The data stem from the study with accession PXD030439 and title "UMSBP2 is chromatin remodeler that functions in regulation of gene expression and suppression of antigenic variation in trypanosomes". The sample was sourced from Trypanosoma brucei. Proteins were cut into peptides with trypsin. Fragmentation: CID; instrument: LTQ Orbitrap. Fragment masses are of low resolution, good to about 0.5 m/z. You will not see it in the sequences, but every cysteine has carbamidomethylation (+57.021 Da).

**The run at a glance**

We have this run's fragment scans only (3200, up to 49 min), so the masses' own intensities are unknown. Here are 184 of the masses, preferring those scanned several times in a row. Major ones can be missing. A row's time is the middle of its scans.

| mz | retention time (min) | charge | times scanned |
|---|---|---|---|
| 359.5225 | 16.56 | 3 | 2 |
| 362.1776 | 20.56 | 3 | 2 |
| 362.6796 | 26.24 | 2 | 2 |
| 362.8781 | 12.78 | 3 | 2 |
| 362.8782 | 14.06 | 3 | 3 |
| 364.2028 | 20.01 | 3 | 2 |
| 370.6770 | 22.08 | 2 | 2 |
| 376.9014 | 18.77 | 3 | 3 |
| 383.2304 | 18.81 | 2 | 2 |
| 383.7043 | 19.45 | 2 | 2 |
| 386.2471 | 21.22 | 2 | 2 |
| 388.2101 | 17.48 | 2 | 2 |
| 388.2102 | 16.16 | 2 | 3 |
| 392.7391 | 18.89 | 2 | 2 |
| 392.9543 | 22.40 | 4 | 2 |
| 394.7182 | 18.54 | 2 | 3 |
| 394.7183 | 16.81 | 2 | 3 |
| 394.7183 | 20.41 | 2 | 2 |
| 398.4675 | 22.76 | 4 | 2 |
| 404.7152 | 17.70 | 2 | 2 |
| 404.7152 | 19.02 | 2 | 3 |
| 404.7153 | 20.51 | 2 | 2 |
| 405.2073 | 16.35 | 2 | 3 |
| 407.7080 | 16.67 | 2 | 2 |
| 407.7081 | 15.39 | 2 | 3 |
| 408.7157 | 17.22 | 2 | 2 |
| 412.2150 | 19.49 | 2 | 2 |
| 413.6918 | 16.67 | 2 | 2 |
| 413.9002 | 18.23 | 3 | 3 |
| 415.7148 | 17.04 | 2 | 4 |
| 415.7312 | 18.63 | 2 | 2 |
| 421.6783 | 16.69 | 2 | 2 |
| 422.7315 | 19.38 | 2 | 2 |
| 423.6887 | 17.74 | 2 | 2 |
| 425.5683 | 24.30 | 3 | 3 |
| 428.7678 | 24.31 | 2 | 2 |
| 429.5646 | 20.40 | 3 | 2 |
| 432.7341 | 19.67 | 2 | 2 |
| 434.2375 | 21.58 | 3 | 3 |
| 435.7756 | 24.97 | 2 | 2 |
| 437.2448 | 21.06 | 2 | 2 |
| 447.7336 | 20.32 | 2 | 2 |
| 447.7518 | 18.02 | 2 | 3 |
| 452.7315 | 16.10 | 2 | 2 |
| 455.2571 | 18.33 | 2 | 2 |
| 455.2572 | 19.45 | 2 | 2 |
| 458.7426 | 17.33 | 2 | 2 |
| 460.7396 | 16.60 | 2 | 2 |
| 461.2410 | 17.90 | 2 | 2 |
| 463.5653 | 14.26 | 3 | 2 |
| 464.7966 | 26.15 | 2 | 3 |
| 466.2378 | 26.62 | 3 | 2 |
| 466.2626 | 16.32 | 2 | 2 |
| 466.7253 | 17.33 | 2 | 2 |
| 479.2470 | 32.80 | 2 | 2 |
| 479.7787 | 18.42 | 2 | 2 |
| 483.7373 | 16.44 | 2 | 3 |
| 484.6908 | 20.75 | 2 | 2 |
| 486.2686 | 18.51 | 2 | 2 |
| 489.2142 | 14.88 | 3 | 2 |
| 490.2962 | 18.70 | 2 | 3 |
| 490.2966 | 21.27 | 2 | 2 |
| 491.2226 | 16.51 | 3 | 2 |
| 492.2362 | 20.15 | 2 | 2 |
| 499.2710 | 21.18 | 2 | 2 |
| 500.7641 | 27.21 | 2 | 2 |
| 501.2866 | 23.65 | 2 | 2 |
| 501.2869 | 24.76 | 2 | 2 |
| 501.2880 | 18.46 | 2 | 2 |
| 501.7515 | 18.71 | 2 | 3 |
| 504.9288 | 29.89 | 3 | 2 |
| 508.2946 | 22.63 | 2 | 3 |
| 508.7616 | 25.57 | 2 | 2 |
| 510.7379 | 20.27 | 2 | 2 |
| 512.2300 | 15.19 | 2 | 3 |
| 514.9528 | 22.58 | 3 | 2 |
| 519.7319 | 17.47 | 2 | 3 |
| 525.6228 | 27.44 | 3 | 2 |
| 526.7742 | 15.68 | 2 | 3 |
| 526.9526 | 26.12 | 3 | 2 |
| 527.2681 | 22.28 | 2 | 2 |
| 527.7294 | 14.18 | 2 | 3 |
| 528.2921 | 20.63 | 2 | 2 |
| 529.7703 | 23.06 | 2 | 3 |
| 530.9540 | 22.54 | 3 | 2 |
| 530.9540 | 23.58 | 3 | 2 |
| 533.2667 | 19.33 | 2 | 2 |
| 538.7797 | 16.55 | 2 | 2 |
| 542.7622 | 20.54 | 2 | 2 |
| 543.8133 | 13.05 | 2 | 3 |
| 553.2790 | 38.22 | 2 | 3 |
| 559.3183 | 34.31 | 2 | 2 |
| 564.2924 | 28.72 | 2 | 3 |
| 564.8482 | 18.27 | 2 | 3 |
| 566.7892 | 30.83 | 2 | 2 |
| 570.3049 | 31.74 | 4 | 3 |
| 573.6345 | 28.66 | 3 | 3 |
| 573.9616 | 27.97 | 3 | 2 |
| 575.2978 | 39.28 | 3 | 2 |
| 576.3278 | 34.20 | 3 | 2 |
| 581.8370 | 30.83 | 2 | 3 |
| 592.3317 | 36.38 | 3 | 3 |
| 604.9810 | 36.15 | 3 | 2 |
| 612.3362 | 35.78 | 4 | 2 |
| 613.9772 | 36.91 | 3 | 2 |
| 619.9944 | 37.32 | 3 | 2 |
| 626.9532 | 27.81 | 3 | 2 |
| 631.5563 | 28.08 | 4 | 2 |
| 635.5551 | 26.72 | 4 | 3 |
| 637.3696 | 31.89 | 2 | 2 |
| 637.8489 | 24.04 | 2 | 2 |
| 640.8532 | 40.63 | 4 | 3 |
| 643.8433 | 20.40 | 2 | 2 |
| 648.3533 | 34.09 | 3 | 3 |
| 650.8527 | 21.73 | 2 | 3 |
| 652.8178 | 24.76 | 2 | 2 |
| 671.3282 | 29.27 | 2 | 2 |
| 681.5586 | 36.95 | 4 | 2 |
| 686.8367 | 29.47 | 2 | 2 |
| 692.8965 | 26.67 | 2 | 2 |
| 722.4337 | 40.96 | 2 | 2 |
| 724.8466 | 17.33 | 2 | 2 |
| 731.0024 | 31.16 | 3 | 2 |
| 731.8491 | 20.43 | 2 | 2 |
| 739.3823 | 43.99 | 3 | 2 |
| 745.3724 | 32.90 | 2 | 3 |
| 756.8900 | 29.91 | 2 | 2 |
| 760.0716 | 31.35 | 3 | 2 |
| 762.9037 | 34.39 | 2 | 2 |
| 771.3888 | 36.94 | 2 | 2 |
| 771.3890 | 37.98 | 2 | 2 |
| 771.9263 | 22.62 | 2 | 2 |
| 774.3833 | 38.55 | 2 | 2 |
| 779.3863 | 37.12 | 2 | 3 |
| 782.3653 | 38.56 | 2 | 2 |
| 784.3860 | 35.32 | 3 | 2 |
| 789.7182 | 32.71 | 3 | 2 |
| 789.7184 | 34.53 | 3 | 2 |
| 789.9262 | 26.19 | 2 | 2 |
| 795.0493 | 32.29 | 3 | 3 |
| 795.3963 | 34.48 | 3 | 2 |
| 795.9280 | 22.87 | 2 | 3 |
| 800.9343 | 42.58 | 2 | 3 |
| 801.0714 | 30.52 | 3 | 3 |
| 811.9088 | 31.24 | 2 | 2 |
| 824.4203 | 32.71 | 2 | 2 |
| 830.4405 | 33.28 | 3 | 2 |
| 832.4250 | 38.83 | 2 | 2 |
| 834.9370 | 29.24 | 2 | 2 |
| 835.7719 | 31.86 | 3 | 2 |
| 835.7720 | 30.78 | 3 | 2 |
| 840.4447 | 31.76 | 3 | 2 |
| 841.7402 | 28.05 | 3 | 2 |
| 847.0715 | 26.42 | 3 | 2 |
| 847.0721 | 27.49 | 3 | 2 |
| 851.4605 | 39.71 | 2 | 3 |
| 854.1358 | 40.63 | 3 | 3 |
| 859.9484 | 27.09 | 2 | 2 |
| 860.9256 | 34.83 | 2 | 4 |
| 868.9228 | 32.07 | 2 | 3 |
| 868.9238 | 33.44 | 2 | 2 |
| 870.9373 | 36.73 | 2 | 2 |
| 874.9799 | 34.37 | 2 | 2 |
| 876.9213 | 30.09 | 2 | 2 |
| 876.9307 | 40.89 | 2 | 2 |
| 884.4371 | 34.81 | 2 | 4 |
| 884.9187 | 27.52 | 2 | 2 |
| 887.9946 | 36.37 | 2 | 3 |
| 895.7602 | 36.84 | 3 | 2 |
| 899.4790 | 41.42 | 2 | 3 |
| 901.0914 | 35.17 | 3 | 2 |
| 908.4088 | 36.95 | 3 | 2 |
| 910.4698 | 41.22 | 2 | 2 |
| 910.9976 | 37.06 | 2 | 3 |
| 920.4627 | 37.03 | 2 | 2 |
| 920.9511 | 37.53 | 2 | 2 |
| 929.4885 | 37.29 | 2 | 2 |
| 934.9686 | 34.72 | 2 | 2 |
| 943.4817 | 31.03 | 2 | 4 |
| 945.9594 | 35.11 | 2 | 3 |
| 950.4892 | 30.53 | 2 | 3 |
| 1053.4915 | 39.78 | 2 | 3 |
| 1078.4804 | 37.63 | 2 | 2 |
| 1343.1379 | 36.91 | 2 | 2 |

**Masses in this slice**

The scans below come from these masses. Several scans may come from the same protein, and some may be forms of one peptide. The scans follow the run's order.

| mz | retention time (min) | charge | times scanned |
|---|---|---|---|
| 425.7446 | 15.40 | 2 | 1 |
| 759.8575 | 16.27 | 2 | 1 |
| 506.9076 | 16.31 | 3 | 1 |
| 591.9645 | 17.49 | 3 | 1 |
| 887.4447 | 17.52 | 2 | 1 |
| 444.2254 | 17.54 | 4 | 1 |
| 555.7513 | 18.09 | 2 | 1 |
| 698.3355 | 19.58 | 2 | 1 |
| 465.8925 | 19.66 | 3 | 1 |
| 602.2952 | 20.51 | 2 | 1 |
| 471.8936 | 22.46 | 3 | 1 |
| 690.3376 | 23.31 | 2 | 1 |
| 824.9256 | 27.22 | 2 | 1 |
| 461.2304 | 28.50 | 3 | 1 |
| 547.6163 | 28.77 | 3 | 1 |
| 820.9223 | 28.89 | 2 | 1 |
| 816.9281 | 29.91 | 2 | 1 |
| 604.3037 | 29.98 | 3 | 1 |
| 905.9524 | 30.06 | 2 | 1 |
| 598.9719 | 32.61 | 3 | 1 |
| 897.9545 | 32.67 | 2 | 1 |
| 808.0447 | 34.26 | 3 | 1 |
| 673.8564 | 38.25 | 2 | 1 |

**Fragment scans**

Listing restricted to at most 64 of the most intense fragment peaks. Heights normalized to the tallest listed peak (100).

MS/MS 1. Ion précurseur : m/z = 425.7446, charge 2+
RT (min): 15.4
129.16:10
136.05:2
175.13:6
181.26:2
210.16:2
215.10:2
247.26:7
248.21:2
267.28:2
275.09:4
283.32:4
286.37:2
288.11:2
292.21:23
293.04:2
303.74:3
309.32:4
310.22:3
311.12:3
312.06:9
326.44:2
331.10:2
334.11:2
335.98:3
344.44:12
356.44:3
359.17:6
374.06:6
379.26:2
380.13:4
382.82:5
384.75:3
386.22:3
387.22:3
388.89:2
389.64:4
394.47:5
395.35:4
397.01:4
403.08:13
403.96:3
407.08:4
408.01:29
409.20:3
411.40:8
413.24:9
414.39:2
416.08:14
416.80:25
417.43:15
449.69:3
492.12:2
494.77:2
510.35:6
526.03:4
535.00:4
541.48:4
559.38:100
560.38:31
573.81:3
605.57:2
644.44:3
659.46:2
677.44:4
Matched peaks: y1 175.13, y2 288.11, y3 359.17, y5 559.38, y6^2 344.44, b2 292.21, b4 492.12, y4-NH3 413.24, b2-NH3 275.09, b3-H2O 403.08, prec-H2O^2 416.80, b3-H2O M+1 403.96, y4-NH3 M+1 414.39, y5 M+1 560.38
Best match: YKEAAIR
P(correct): 65%
Source protein: NUDIX hydrolase, conserved (Tb11.01.7290, Q381M2), if the peptide is right

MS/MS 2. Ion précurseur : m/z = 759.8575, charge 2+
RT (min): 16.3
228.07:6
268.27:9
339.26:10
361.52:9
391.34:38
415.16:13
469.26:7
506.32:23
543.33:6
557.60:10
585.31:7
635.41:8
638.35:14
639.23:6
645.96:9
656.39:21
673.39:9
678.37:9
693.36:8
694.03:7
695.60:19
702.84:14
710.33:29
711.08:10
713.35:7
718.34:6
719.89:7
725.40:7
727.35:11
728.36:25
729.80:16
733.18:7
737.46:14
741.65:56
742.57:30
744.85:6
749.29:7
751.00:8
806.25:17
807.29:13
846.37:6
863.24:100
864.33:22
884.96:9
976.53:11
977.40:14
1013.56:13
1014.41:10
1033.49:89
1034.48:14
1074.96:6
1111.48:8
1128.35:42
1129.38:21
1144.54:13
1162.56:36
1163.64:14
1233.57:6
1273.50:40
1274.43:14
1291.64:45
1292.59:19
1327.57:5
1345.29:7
Matched peaks: y3 391.34, y4 506.32, y5 635.41, y6 749.29, y7 806.25, y8 863.24, y9 976.53, y10 1033.49, y11 1162.56, y12 1291.64, y13^2 710.33, b2 228.07, b5 543.33, b6 656.39, b7 713.35, b10 1013.56, b11 1128.35, y8-NH3 846.37, y11-H2O 1144.54, b3-H2O 339.26, b4-NH3 469.26, b6-H2O 638.35, b11-NH3 1111.48, b13-NH3 1327.57, prec-H2O^2 751.00, y8 M+1 864.33, b10 M+1 1014.41, y10 M+1 1034.48, b11 M+1 1129.38, y11 M+1 1163.64, y12 M+1 1292.59
Best match: VKEEGLGGNEDSER
P(correct): 99%
Source protein: Replication protein A subunit (Tb11.01.0870, Q384B5)

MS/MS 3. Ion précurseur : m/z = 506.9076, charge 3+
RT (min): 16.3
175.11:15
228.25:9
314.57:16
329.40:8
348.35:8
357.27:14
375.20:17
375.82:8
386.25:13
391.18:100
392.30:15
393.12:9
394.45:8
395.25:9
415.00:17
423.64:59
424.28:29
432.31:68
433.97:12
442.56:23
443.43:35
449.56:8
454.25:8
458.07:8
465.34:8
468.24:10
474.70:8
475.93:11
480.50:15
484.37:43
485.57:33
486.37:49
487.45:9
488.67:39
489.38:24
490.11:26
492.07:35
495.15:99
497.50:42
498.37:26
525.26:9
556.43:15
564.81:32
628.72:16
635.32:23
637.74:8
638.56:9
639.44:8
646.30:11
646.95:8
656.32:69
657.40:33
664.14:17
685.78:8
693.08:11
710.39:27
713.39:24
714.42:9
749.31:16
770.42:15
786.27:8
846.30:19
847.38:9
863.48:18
Same neutral mass as scan 2, at another charge and at about the same time. The peaks in common include that scan's b2, b6, b7, y3, y5, y6, y8 and y13^2.
Matched peaks: y1 175.11, y3 391.18, y5 635.32, y6 749.31, y8 863.48, y8^2 432.31, y9^2 488.67, y12^2 646.30, y13^2 710.39, b2 228.25, b4 486.37, b6 656.32, b7 713.39, b8 770.42, b11^2 564.81, b5-H2O 525.26, b7-H2O^2 348.35, b3 or b7^2 357.27, y3 M+1 392.30, b4 M+1 487.45, b6 M+1 657.40, b7 M+1 714.42
Best match: VKEEGLGGNEDSER
P(correct): 99%
Source protein: Replication protein A subunit (Tb11.01.0870, Q384B5)

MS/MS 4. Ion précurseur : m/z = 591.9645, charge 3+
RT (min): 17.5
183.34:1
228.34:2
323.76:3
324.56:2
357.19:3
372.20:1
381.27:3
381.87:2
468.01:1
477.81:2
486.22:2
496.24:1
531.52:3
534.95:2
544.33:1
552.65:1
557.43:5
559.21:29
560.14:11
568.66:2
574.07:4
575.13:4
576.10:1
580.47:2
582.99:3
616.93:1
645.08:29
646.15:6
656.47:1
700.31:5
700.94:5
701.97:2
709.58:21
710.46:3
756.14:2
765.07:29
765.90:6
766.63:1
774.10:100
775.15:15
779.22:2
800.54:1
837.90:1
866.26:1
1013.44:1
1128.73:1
Matched peaks: y4 559.21, y5^2 323.76, y6^2 381.27, y9^2 531.52, y12^2 645.08, y13^2 709.58, y14^2 774.10, b2 228.34, b3 357.19, y13-H2O^2 700.31, y14-H2O^2 765.07, y4 M+1 560.14
Best match: VKEEGLGGNEDSERVR
P(correct): 99%
Source protein: Replication protein A subunit (Tb11.01.0870, Q384B5)

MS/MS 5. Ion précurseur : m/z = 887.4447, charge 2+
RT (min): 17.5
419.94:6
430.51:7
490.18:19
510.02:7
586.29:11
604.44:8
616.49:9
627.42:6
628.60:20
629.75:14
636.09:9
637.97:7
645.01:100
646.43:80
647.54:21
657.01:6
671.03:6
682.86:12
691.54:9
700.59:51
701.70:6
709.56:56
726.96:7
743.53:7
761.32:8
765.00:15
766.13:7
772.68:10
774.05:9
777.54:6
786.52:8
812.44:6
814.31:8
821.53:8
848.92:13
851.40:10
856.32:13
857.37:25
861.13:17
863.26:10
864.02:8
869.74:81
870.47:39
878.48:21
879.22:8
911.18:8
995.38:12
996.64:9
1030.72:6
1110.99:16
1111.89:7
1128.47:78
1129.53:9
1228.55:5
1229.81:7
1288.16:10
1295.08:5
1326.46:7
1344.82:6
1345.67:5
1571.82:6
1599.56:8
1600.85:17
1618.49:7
Same neutral mass as scan 4, in a different charge state and at about the same time. Recurring here: scan 4's y12^2, y13^2 and y14^2.
Matched peaks: y5 646.43, y6 761.32, y11^2 616.49, y12^2 645.01, y13^2 709.56, y14^2 774.05, b11 1128.47, b15 1599.56, y6-H2O 743.53, y13-H2O^2 700.59, y14-H2O^2 765.00, b10-H2O 995.38, b13-H2O 1326.46, a15 1571.82, prec-H2O^2 878.48, prec-NH3^2 879.22, y5 M+1 647.54, b11 M+1 1129.53
Best match: VKEEGLGGNEDSERVR
P(correct): 99%
Source protein: Replication protein A subunit (Tb11.01.0870, Q384B5)

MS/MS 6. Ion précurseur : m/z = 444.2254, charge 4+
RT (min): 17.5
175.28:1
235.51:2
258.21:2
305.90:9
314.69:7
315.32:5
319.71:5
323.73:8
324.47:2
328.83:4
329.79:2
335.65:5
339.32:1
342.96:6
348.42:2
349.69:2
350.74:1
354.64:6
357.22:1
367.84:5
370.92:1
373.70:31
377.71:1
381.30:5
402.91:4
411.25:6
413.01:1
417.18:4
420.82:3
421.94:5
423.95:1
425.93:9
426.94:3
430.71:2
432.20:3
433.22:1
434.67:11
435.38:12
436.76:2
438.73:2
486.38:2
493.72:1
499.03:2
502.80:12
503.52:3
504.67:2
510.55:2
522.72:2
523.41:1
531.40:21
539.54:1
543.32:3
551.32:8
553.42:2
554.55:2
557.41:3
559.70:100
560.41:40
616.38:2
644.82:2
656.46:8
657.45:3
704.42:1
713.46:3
Compared with scan 3, the neutral mass is about 255.17 Da heavier. The peaks in common include scan 3's b6 and b7. Shifted by that mass, divided by the ion's charge: that scan's y8^2 to 559.70 (y10^2 here).
Matched peaks: y8^2 502.80, y9^2 531.40, y10^2 559.70, y10^3 373.70, y12^2 644.82, b5 543.32, b6 656.46, b7 713.46, b6 M+1 657.45
Best match: VKEEGLGGNEDSERVR
P(correct): 99%
Source protein: Replication protein A subunit (Tb11.01.0870, Q384B5)

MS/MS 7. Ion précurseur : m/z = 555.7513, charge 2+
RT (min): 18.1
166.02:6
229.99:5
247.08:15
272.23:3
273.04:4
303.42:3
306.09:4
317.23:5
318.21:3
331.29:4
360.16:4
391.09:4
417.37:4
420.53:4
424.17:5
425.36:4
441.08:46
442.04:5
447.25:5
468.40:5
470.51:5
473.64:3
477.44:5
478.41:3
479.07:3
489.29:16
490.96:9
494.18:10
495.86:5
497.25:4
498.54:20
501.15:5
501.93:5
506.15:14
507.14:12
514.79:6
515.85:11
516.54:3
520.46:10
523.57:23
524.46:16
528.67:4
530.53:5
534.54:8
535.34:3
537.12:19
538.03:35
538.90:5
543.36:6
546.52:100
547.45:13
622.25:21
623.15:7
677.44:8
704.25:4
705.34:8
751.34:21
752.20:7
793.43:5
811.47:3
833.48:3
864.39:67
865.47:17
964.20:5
Matched peaks: y4 494.18, y6 622.25, y7 751.34, y8 864.39, y9^2 506.15, b2 247.08, b3 360.16, b4 489.29, y2-H2O 272.23, y2-NH3 273.04, prec-H2O^2 546.52, y6 M+1 623.15, y7 M+1 752.20, y8 M+1 865.47
Best match: VM[Oxidation]LEGAM[Oxidation]GDR
P(correct): 99%
Source protein: Replication protein A subunit (Tb11.01.0870, Q384B5)

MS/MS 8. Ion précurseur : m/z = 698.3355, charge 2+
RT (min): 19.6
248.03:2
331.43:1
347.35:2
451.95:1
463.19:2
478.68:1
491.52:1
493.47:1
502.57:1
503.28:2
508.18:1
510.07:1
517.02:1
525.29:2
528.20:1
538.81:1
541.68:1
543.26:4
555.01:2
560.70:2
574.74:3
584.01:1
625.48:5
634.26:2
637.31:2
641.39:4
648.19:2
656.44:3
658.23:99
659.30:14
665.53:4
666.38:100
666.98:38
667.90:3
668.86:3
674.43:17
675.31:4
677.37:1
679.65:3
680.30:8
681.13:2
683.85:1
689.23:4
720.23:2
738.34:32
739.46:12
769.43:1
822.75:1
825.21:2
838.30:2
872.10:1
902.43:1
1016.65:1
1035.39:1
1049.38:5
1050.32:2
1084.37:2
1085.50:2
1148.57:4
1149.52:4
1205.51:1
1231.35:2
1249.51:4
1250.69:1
Matched peaks: y2 248.03, y5 641.39, y6 738.34, b4 543.26, b5 658.23, b8 1049.38, b9 1148.57, b9^2 574.74, b10 1249.51, y6-H2O 720.23, prec-H2O^2 689.23, b5 M+1 659.30, y6 M+1 739.46, b8 M+1 1050.32, b10 M+1 1250.69
Best match: RQEEDPM[Oxidation]FVTK
P(correct): 99%
Source protein: Replication protein A subunit (Tb11.01.0870, Q384B5)

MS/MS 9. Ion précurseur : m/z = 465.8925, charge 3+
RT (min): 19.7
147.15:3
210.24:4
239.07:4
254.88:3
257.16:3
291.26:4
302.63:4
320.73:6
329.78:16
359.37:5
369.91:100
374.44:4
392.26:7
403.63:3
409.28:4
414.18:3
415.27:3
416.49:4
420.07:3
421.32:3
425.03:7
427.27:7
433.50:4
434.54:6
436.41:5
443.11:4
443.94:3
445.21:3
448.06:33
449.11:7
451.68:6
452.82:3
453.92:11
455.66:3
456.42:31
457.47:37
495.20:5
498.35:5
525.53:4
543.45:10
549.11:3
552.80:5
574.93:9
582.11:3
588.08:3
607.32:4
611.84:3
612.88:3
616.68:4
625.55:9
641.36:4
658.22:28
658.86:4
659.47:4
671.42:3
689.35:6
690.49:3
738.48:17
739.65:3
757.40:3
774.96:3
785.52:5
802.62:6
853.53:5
The same neutral mass as scan 8, in a different charge state and at about the same time. Recurring here: scan 8's b4, b5, b9^2 and y6.
Matched peaks: y1 147.15, y6 738.48, y6^2 369.91, y7 853.53, b3 414.18, b4 543.45, b5 658.22, b5^2 329.78, b9^2 574.93, b10^2 625.55, y6 M+1 739.65
Best match: RQEEDPM[Oxidation]FVTK
P(correct): 99%
Source protein: Replication protein A subunit (Tb11.01.0870, Q384B5)

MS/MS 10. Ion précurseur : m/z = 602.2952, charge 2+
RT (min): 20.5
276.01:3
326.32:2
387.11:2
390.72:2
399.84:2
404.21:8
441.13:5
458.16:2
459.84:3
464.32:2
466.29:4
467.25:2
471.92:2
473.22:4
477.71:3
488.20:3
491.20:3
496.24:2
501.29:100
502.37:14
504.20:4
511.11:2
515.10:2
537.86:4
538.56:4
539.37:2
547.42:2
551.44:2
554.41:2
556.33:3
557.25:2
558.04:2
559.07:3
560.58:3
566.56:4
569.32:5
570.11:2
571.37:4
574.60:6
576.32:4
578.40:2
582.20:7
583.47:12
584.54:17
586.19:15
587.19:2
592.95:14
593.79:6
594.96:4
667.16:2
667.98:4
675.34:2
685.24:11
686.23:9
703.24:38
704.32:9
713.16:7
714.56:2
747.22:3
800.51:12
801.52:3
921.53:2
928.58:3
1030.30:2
Matched peaks: y4 501.29, y7 800.51, y8 928.58, b2 276.01, b4 491.20, b6 703.24, y5-NH3 583.47, b4-H2O 473.22, b5-H2O 586.19, b6-H2O 685.24, a6 675.34, y3 or b3 404.21, prec-H2O^2 592.95, y4 M+1 502.37, b6 M+1 704.32, y7 M+1 801.52
Best match: CDQSIVPTQR
P(correct): 99%
Source protein: Replication protein A subunit (Tb11.01.0870, Q384B5)

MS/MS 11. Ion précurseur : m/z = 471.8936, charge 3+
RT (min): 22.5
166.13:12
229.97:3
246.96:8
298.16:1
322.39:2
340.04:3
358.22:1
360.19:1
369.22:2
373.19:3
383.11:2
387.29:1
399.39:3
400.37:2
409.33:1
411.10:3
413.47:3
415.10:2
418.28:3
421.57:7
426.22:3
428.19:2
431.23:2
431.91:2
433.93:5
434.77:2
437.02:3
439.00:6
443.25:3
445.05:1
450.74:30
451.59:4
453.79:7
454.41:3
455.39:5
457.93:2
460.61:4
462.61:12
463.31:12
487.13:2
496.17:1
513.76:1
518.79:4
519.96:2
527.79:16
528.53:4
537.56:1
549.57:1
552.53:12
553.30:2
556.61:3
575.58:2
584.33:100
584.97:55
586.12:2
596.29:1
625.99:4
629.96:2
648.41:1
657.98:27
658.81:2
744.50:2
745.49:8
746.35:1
Matched peaks: y6^2 399.39, y8^2 463.31, y9^2 527.79, y10^2 584.33, y11^2 657.98
Best match: VM[Oxidation]LEGAM[Oxidation]GDRFR
P(correct): 99%
Source protein: Replication protein A subunit (Tb11.01.0870, Q384B5)

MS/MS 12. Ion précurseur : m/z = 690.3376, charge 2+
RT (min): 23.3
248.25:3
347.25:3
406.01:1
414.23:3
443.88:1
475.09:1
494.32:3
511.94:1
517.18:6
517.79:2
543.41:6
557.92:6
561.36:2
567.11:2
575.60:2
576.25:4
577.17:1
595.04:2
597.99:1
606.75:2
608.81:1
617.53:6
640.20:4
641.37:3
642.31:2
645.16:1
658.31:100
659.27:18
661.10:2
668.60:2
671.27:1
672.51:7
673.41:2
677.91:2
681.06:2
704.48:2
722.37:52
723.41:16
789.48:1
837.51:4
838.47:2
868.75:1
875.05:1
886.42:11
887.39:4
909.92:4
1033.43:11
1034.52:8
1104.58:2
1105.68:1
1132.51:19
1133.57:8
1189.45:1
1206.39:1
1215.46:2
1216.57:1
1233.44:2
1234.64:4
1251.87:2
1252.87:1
Relative to scan 9, this peptide measures about 16.00 Da lighter. The peaks in common include scan 9's b3, b4 and b5. Shifted by that mass: scan 9's y6 to 722.37, y7 to 837.51.
Matched peaks: y2 248.25, y3 347.25, y4 494.32, y6 722.37, y7 837.51, b3 414.23, b4 543.41, b5 658.31, b7 886.42, b8 1033.43, b9 1132.51, b10 1233.44, b5-H2O 640.20, a9 1104.58, b5 M+1 659.27, y6 M+1 723.41, y7 M+1 838.47, b7 M+1 887.39, b8 M+1 1034.52, b9 M+1 1133.57
Best match: RQEEDPMFVTK
P(correct): 99%
Source protein: Replication protein A subunit (Tb11.01.0870, Q384B5)

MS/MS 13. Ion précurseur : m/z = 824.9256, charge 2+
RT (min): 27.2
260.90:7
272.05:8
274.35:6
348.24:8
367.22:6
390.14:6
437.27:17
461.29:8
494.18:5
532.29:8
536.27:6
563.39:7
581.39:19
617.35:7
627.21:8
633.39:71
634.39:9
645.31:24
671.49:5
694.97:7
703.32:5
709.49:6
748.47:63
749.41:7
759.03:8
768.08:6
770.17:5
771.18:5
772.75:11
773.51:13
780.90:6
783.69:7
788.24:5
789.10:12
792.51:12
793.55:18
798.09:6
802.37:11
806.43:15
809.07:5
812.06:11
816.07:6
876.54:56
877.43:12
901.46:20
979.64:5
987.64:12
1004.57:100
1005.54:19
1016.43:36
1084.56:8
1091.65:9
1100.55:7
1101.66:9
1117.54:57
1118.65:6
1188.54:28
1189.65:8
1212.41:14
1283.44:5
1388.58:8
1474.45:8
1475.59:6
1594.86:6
Matched peaks: y2 274.35, y3 437.27, y4 536.27, y5 633.39, y6 748.47, y7 876.54, y8 1004.57, y9 1117.54, y10 1188.54, y12 1388.58, y12^2 694.97, b3 390.14, b4 461.29, b5 532.29, b6 645.31, b7 773.51, b8 901.46, b9 1016.43, b11 1212.41, y8-NH3 987.64, y9-NH3 1100.55, b6-H2O 627.21, a6 617.35, prec-H2O^2 816.07, y5 M+1 634.39, y6 M+1 749.41, y7 M+1 877.43, y8 M+1 1005.54, y9 M+1 1118.65, y10 M+1 1189.65
Best match: LM[Oxidation]EAAIQQDPVYVR
P(correct): 99%
Source protein: NUDIX hydrolase, conserved (Tb11.01.7290, Q381M2)

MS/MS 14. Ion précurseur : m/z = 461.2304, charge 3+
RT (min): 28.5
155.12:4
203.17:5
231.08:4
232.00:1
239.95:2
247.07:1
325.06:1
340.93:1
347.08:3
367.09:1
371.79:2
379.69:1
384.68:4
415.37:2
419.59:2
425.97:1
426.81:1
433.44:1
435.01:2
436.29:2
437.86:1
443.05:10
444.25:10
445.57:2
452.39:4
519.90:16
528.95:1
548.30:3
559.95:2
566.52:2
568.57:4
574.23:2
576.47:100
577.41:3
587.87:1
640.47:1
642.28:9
Matched peaks: y9^2 519.90, y9^3 347.08, y10^2 576.47, y10^3 384.68, y11^2 642.28, b2 231.08, a2 203.17
Best match: VMLEGAMGDRFR
P(correct): 90%
Source protein: Replication protein A subunit (Tb11.01.0870, Q384B5)

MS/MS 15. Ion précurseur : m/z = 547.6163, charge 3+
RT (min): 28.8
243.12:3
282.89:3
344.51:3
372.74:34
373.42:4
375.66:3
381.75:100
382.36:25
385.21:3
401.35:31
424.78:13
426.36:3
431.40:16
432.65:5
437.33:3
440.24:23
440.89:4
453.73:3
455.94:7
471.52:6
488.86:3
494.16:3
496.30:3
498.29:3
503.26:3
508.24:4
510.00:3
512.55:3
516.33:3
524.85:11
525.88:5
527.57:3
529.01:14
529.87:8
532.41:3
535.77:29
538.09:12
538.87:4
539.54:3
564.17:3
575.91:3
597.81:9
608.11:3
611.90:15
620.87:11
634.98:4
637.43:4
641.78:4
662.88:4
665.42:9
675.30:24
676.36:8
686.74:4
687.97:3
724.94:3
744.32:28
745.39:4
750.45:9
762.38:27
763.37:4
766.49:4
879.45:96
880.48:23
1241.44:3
Matched peaks: y3 401.35, y5 665.42, y6 762.38, y6^2 381.75, b5 508.24, b6 637.43, b7 750.45, b7^2 375.66, b8 879.45, b8^2 440.24, b9^2 488.86, b10^2 539.54, b11^2 620.87, y6-H2O 744.32, b8-H2O^2 431.40, b11-H2O^2 611.90, y6 M+1 763.37, b8 M+1 880.48
Best match: TGVHIELEPTYPER
P(correct): 99%
Source protein: NUDIX hydrolase, conserved (Tb11.01.7290, Q381M2)

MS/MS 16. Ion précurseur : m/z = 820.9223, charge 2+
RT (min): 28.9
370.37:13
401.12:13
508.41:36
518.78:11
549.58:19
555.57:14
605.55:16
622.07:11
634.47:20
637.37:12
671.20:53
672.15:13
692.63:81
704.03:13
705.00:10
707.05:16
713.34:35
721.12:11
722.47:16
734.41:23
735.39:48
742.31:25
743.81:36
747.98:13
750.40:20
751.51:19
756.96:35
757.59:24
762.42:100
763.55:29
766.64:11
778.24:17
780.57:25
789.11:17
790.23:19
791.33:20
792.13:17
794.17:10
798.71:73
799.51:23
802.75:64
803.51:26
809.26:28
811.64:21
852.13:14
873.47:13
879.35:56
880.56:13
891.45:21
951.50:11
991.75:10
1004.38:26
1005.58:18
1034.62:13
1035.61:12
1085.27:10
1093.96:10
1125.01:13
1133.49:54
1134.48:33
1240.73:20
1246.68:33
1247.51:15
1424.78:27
Same neutral mass as scan 15, in a different charge state and at about the same time. The peaks in common include scan 15's b5, b6, b7, b8, y3 and y6.
Matched peaks: y3 401.12, y6 762.42, y7 891.45, y8 1004.38, y9 1133.49, y10 1246.68, y11^2 692.63, b5 508.41, b6 637.37, b7 750.40, b8 879.35, b11 1240.73, y7-H2O 873.47, y6 M+1 763.55, y8 M+1 1005.58, y9 M+1 1134.48, y10 M+1 1247.51
Best match: TGVHIELEPTYPER
P(correct): 99%
Source protein: NUDIX hydrolase, conserved (Tb11.01.7290, Q381M2)

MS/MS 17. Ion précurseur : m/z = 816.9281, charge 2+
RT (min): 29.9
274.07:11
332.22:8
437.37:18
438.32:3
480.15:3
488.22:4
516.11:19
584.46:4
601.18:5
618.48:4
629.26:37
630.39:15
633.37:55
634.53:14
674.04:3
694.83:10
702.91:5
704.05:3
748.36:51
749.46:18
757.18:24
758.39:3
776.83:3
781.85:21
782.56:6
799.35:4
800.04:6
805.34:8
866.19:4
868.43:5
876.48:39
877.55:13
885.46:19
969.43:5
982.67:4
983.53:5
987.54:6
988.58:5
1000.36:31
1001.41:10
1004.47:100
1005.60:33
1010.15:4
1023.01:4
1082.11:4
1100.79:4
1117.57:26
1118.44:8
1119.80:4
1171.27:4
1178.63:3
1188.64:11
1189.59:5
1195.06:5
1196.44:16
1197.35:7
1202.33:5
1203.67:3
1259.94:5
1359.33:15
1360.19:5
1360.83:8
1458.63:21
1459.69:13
Relative to scan 13, the neutral mass is about 16.00 Da lighter. Recurring here: scan 13's y3, y5, y6, y7, y8, y9, y10 and y12^2. Shifted by that mass: scan 13's b5 to 516.11, b6 to 629.26, b7 to 757.18, b8 to 885.46, b9 to 1000.36.
Matched peaks: y2 274.07, y3 437.37, y5 633.37, y6 748.36, y7 876.48, y8 1004.47, y9 1117.57, y10 1188.64, y12^2 694.83, b5 516.11, b6 629.26, b7 757.18, b8 885.46, b9 1000.36, b11 1196.44, b13 1458.63, y8-NH3 987.54, b8-NH3 868.43, b9-NH3 983.53, b11-H2O 1178.63, a5 488.22, a6 601.18, y3 M+1 438.32, b6 M+1 630.39, y5 M+1 634.53, y6 M+1 749.46, y7 M+1 877.55, b9 M+1 1001.41, y8 M+1 1005.60, y9 M+1 1118.44, y10 M+1 1189.59, b11 M+1 1197.35, b13 M+1 1459.69
Best match: LMEAAIQQDPVYVR
P(correct): 99%
Source protein: NUDIX hydrolase, conserved (Tb11.01.7290, Q381M2)

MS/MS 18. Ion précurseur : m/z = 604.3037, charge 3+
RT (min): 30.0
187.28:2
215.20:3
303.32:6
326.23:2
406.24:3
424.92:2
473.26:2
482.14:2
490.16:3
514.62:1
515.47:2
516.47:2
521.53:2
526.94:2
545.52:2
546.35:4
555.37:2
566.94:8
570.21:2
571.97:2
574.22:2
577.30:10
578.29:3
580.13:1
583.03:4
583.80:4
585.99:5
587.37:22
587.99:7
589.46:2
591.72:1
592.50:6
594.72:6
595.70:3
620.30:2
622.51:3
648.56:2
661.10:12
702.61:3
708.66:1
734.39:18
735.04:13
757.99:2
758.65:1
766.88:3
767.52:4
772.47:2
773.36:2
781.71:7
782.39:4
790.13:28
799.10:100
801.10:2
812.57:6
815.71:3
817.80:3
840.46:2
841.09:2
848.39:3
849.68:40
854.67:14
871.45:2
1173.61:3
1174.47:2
Matched peaks: y2 303.32, y10 1173.61, y10^2 587.37, y11^2 661.10, y12^2 734.39, y13^2 799.10, y14^2 849.68, y14^3 566.94, b2 215.20, y13-H2O^2 790.13, y10 M+1 1174.47
Best match: ITEFM[Oxidation]PLDTVTEDKR
P(correct): 99%
Source protein: Replication protein A subunit (Tb11.01.0870, Q384B5)

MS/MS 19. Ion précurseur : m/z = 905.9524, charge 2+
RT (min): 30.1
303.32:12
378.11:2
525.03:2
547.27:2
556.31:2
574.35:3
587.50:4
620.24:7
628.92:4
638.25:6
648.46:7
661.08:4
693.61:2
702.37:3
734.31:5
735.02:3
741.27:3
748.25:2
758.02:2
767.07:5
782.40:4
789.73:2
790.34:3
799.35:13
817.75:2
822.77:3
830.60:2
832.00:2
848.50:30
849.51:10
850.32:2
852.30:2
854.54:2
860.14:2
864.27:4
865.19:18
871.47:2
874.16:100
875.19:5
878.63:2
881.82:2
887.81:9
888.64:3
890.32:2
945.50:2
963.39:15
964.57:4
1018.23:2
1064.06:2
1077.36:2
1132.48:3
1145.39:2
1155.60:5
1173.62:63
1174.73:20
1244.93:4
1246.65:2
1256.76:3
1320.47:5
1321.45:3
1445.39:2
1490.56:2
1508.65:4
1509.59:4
The same neutral mass as scan 18, in a different charge state and at about the same time. The peaks in common include that scan's y2, y10, y10^2, y11^2, y12^2 and y13^2.
Matched peaks: y2 303.32, y4 547.27, y5 648.46, y10 1173.62, y10^2 587.50, y11^2 661.08, y12^2 734.31, y13^2 799.35, b5 638.25, b13 1508.65, y10-H2O 1155.60, b5-H2O 620.24, b11-H2O 1246.65, b13-H2O 1490.56, y7 or b7 848.50, y8 or b8 963.39, y10 M+1 1174.73, b13 M+1 1509.59
Best match: ITEFM[Oxidation]PLDTVTEDKR
P(correct): 99%
Source protein: Replication protein A subunit (Tb11.01.0870, Q384B5)

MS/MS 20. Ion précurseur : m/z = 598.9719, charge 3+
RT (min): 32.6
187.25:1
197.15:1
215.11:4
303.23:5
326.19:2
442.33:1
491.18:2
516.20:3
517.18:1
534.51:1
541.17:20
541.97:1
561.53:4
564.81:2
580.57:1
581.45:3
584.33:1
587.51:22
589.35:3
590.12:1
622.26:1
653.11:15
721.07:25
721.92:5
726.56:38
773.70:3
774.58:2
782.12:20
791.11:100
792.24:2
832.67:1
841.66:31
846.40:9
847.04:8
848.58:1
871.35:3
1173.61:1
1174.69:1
Relative to scan 18, the neutral mass is about 16.00 Da lighter. Recurring here: that scan's b2, y2, y10 and y10^2. Shifted by that mass, divided by the ion's charge: scan 18's y11^2 to 653.11, y12^2 to 726.56, y13^2 to 791.11, y14^2 to 841.66, y14^3 to 561.53.
Matched peaks: y2 303.23, y10 1173.61, y10^2 587.51, y11^2 653.11, y12^2 726.56, y13^2 791.11, y14^2 841.66, y14^3 561.53, b2 215.11, y13-H2O^2 782.12
Best match: ITEFMPLDTVTEDKR
P(correct): 99%
Source protein: Replication protein A subunit (Tb11.01.0870, Q384B5)

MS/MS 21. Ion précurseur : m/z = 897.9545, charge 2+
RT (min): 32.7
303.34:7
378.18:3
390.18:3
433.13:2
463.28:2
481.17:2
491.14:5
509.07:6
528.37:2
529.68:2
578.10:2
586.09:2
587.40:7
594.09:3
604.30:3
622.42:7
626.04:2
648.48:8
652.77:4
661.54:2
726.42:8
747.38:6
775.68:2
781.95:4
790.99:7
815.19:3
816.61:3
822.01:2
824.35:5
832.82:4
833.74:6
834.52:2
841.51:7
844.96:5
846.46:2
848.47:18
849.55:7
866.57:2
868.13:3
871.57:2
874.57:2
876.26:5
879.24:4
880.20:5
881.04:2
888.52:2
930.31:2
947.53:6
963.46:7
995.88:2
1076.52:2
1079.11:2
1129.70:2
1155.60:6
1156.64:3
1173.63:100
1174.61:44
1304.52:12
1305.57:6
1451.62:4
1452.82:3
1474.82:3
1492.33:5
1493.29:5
The same neutral mass as scan 20, in a different charge state and at about the same time. Recurring here: scan 20's y2, y10, y10^2, y12^2, y13^2 and y14^2.
Matched peaks: y2 303.34, y5 648.48, y6 747.38, y7 848.47, y8 963.46, y10 1173.63, y10^2 587.40, y11 1304.52, y12 1451.62, y12^2 726.42, y13^2 790.99, y14^2 841.51, b4 491.14, b5 622.42, b8 947.53, y10-H2O 1155.60, b5-H2O 604.30, b10-H2O 1129.70, b13-H2O 1474.82, y7 M+1 849.55, y10 M+1 1174.61, y11 M+1 1305.57, y12 M+1 1452.82
Best match: ITEFMPLDTVTEDKR
P(correct): 99%
Source protein: Replication protein A subunit (Tb11.01.0870, Q384B5)

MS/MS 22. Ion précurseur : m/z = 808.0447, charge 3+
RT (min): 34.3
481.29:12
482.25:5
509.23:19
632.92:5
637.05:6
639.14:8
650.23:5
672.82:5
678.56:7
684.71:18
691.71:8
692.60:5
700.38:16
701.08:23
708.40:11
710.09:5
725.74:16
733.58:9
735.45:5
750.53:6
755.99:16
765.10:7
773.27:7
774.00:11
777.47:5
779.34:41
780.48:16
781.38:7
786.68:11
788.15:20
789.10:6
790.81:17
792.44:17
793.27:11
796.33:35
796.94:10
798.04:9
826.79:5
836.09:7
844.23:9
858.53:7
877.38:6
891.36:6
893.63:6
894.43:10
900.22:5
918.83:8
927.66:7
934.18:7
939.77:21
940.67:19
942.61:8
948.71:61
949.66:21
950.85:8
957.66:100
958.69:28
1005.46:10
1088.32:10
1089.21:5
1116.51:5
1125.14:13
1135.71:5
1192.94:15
Matched peaks: nothing assigned
Best match: unassigned

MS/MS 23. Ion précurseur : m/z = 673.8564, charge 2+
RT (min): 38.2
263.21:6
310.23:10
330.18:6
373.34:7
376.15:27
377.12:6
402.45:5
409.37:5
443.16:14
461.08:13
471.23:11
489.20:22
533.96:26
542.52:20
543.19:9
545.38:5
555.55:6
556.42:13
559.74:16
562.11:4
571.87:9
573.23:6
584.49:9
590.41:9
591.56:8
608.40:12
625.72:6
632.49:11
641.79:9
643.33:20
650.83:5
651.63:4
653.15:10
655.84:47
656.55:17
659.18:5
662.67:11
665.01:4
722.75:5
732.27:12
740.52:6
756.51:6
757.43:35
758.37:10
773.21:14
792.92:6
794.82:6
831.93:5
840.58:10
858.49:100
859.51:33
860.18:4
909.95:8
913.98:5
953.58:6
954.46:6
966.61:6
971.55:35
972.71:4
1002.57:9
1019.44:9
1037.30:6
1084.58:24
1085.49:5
Matched peaks: y2 310.23, y3 409.37, y4 556.42, y5 643.33, y6 757.43, y7 858.49, y8 971.55, y9 1084.58, b2 263.21, b3 376.15, b4 489.20, b5 590.41, y8-H2O 953.58, y8-NH3 954.46, y9-H2O^2 533.96, b4-H2O 471.23, b9-H2O 1019.44, prec-H2O^2 665.01, b3 M+1 377.12, y6 M+1 758.37, y7 M+1 859.51, y8 M+1 972.71, y9 M+1 1085.49
Best match: FDLLTNSFVYK
P(correct): 99%
Source protein: NUDIX hydrolase, conserved (Tb11.01.7290, Q381M2)

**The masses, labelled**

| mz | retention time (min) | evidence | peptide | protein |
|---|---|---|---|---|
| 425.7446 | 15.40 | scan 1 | YKEAAIR (uncertain) | NUDIX hydrolase, conserved (Q381M2), if the peptide is right |
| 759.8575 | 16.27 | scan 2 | VKEEGLGGNEDSER | Replication protein A subunit (Q384B5) |
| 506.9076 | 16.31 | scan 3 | VKEEGLGGNEDSER | Replication protein A subunit (Q384B5) |
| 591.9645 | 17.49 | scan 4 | VKEEGLGGNEDSERVR | Replication protein A subunit (Q384B5) |
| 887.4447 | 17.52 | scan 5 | VKEEGLGGNEDSERVR | Replication protein A subunit (Q384B5) |
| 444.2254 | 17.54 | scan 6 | VKEEGLGGNEDSERVR | Replication protein A subunit (Q384B5) |
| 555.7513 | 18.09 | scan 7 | VM[Oxidation]LEGAM[Oxidation]GDR | Replication protein A subunit (Q384B5) |
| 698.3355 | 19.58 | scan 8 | RQEEDPM[Oxidation]FVTK | Replication protein A subunit (Q384B5) |
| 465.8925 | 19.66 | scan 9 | RQEEDPM[Oxidation]FVTK | Replication protein A subunit (Q384B5) |
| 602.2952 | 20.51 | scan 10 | CDQSIVPTQR | Replication protein A subunit (Q384B5) |
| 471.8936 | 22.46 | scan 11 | VM[Oxidation]LEGAM[Oxidation]GDRFR | Replication protein A subunit (Q384B5) |
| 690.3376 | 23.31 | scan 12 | RQEEDPMFVTK | Replication protein A subunit (Q384B5) |
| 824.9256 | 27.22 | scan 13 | LM[Oxidation]EAAIQQDPVYVR | NUDIX hydrolase, conserved (Q381M2) |
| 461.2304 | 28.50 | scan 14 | VMLEGAMGDRFR | Replication protein A subunit (Q384B5) |
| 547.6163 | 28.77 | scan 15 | TGVHIELEPTYPER | NUDIX hydrolase, conserved (Q381M2) |
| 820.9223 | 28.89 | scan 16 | TGVHIELEPTYPER | NUDIX hydrolase, conserved (Q381M2) |
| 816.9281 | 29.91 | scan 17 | LMEAAIQQDPVYVR | NUDIX hydrolase, conserved (Q381M2) |
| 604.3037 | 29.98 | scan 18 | ITEFM[Oxidation]PLDTVTEDKR | Replication protein A subunit (Q384B5) |
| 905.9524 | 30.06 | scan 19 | ITEFM[Oxidation]PLDTVTEDKR | Replication protein A subunit (Q384B5) |
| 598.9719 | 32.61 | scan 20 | ITEFMPLDTVTEDKR | Replication protein A subunit (Q384B5) |
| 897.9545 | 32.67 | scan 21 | ITEFMPLDTVTEDKR | Replication protein A subunit (Q384B5) |
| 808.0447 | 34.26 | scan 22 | unassigned | - |
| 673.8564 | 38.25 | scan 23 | FDLLTNSFVYK | NUDIX hydrolase, conserved (Q381M2) |

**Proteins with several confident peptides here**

- Scans 2, 3, 4, 5, 6, 7, 8, 9, 10, 11, 12, 14, 18, 19, 20 and 21: 7 peptides of Replication protein A subunit (Tb11.01.0870, Q384B5). These scans cover residues 319-330, 334-343, 380-390, 406-421 and 427-441 of its 463 residues.
- Scans 13, 15, 16, 17 and 23: 3 peptides of NUDIX hydrolase, conserved (Tb11.01.7290, Q381M2). These scans cover residues 90-100, 126-139 and 186-199 of its 395 residues. Scan 1 may belong here too.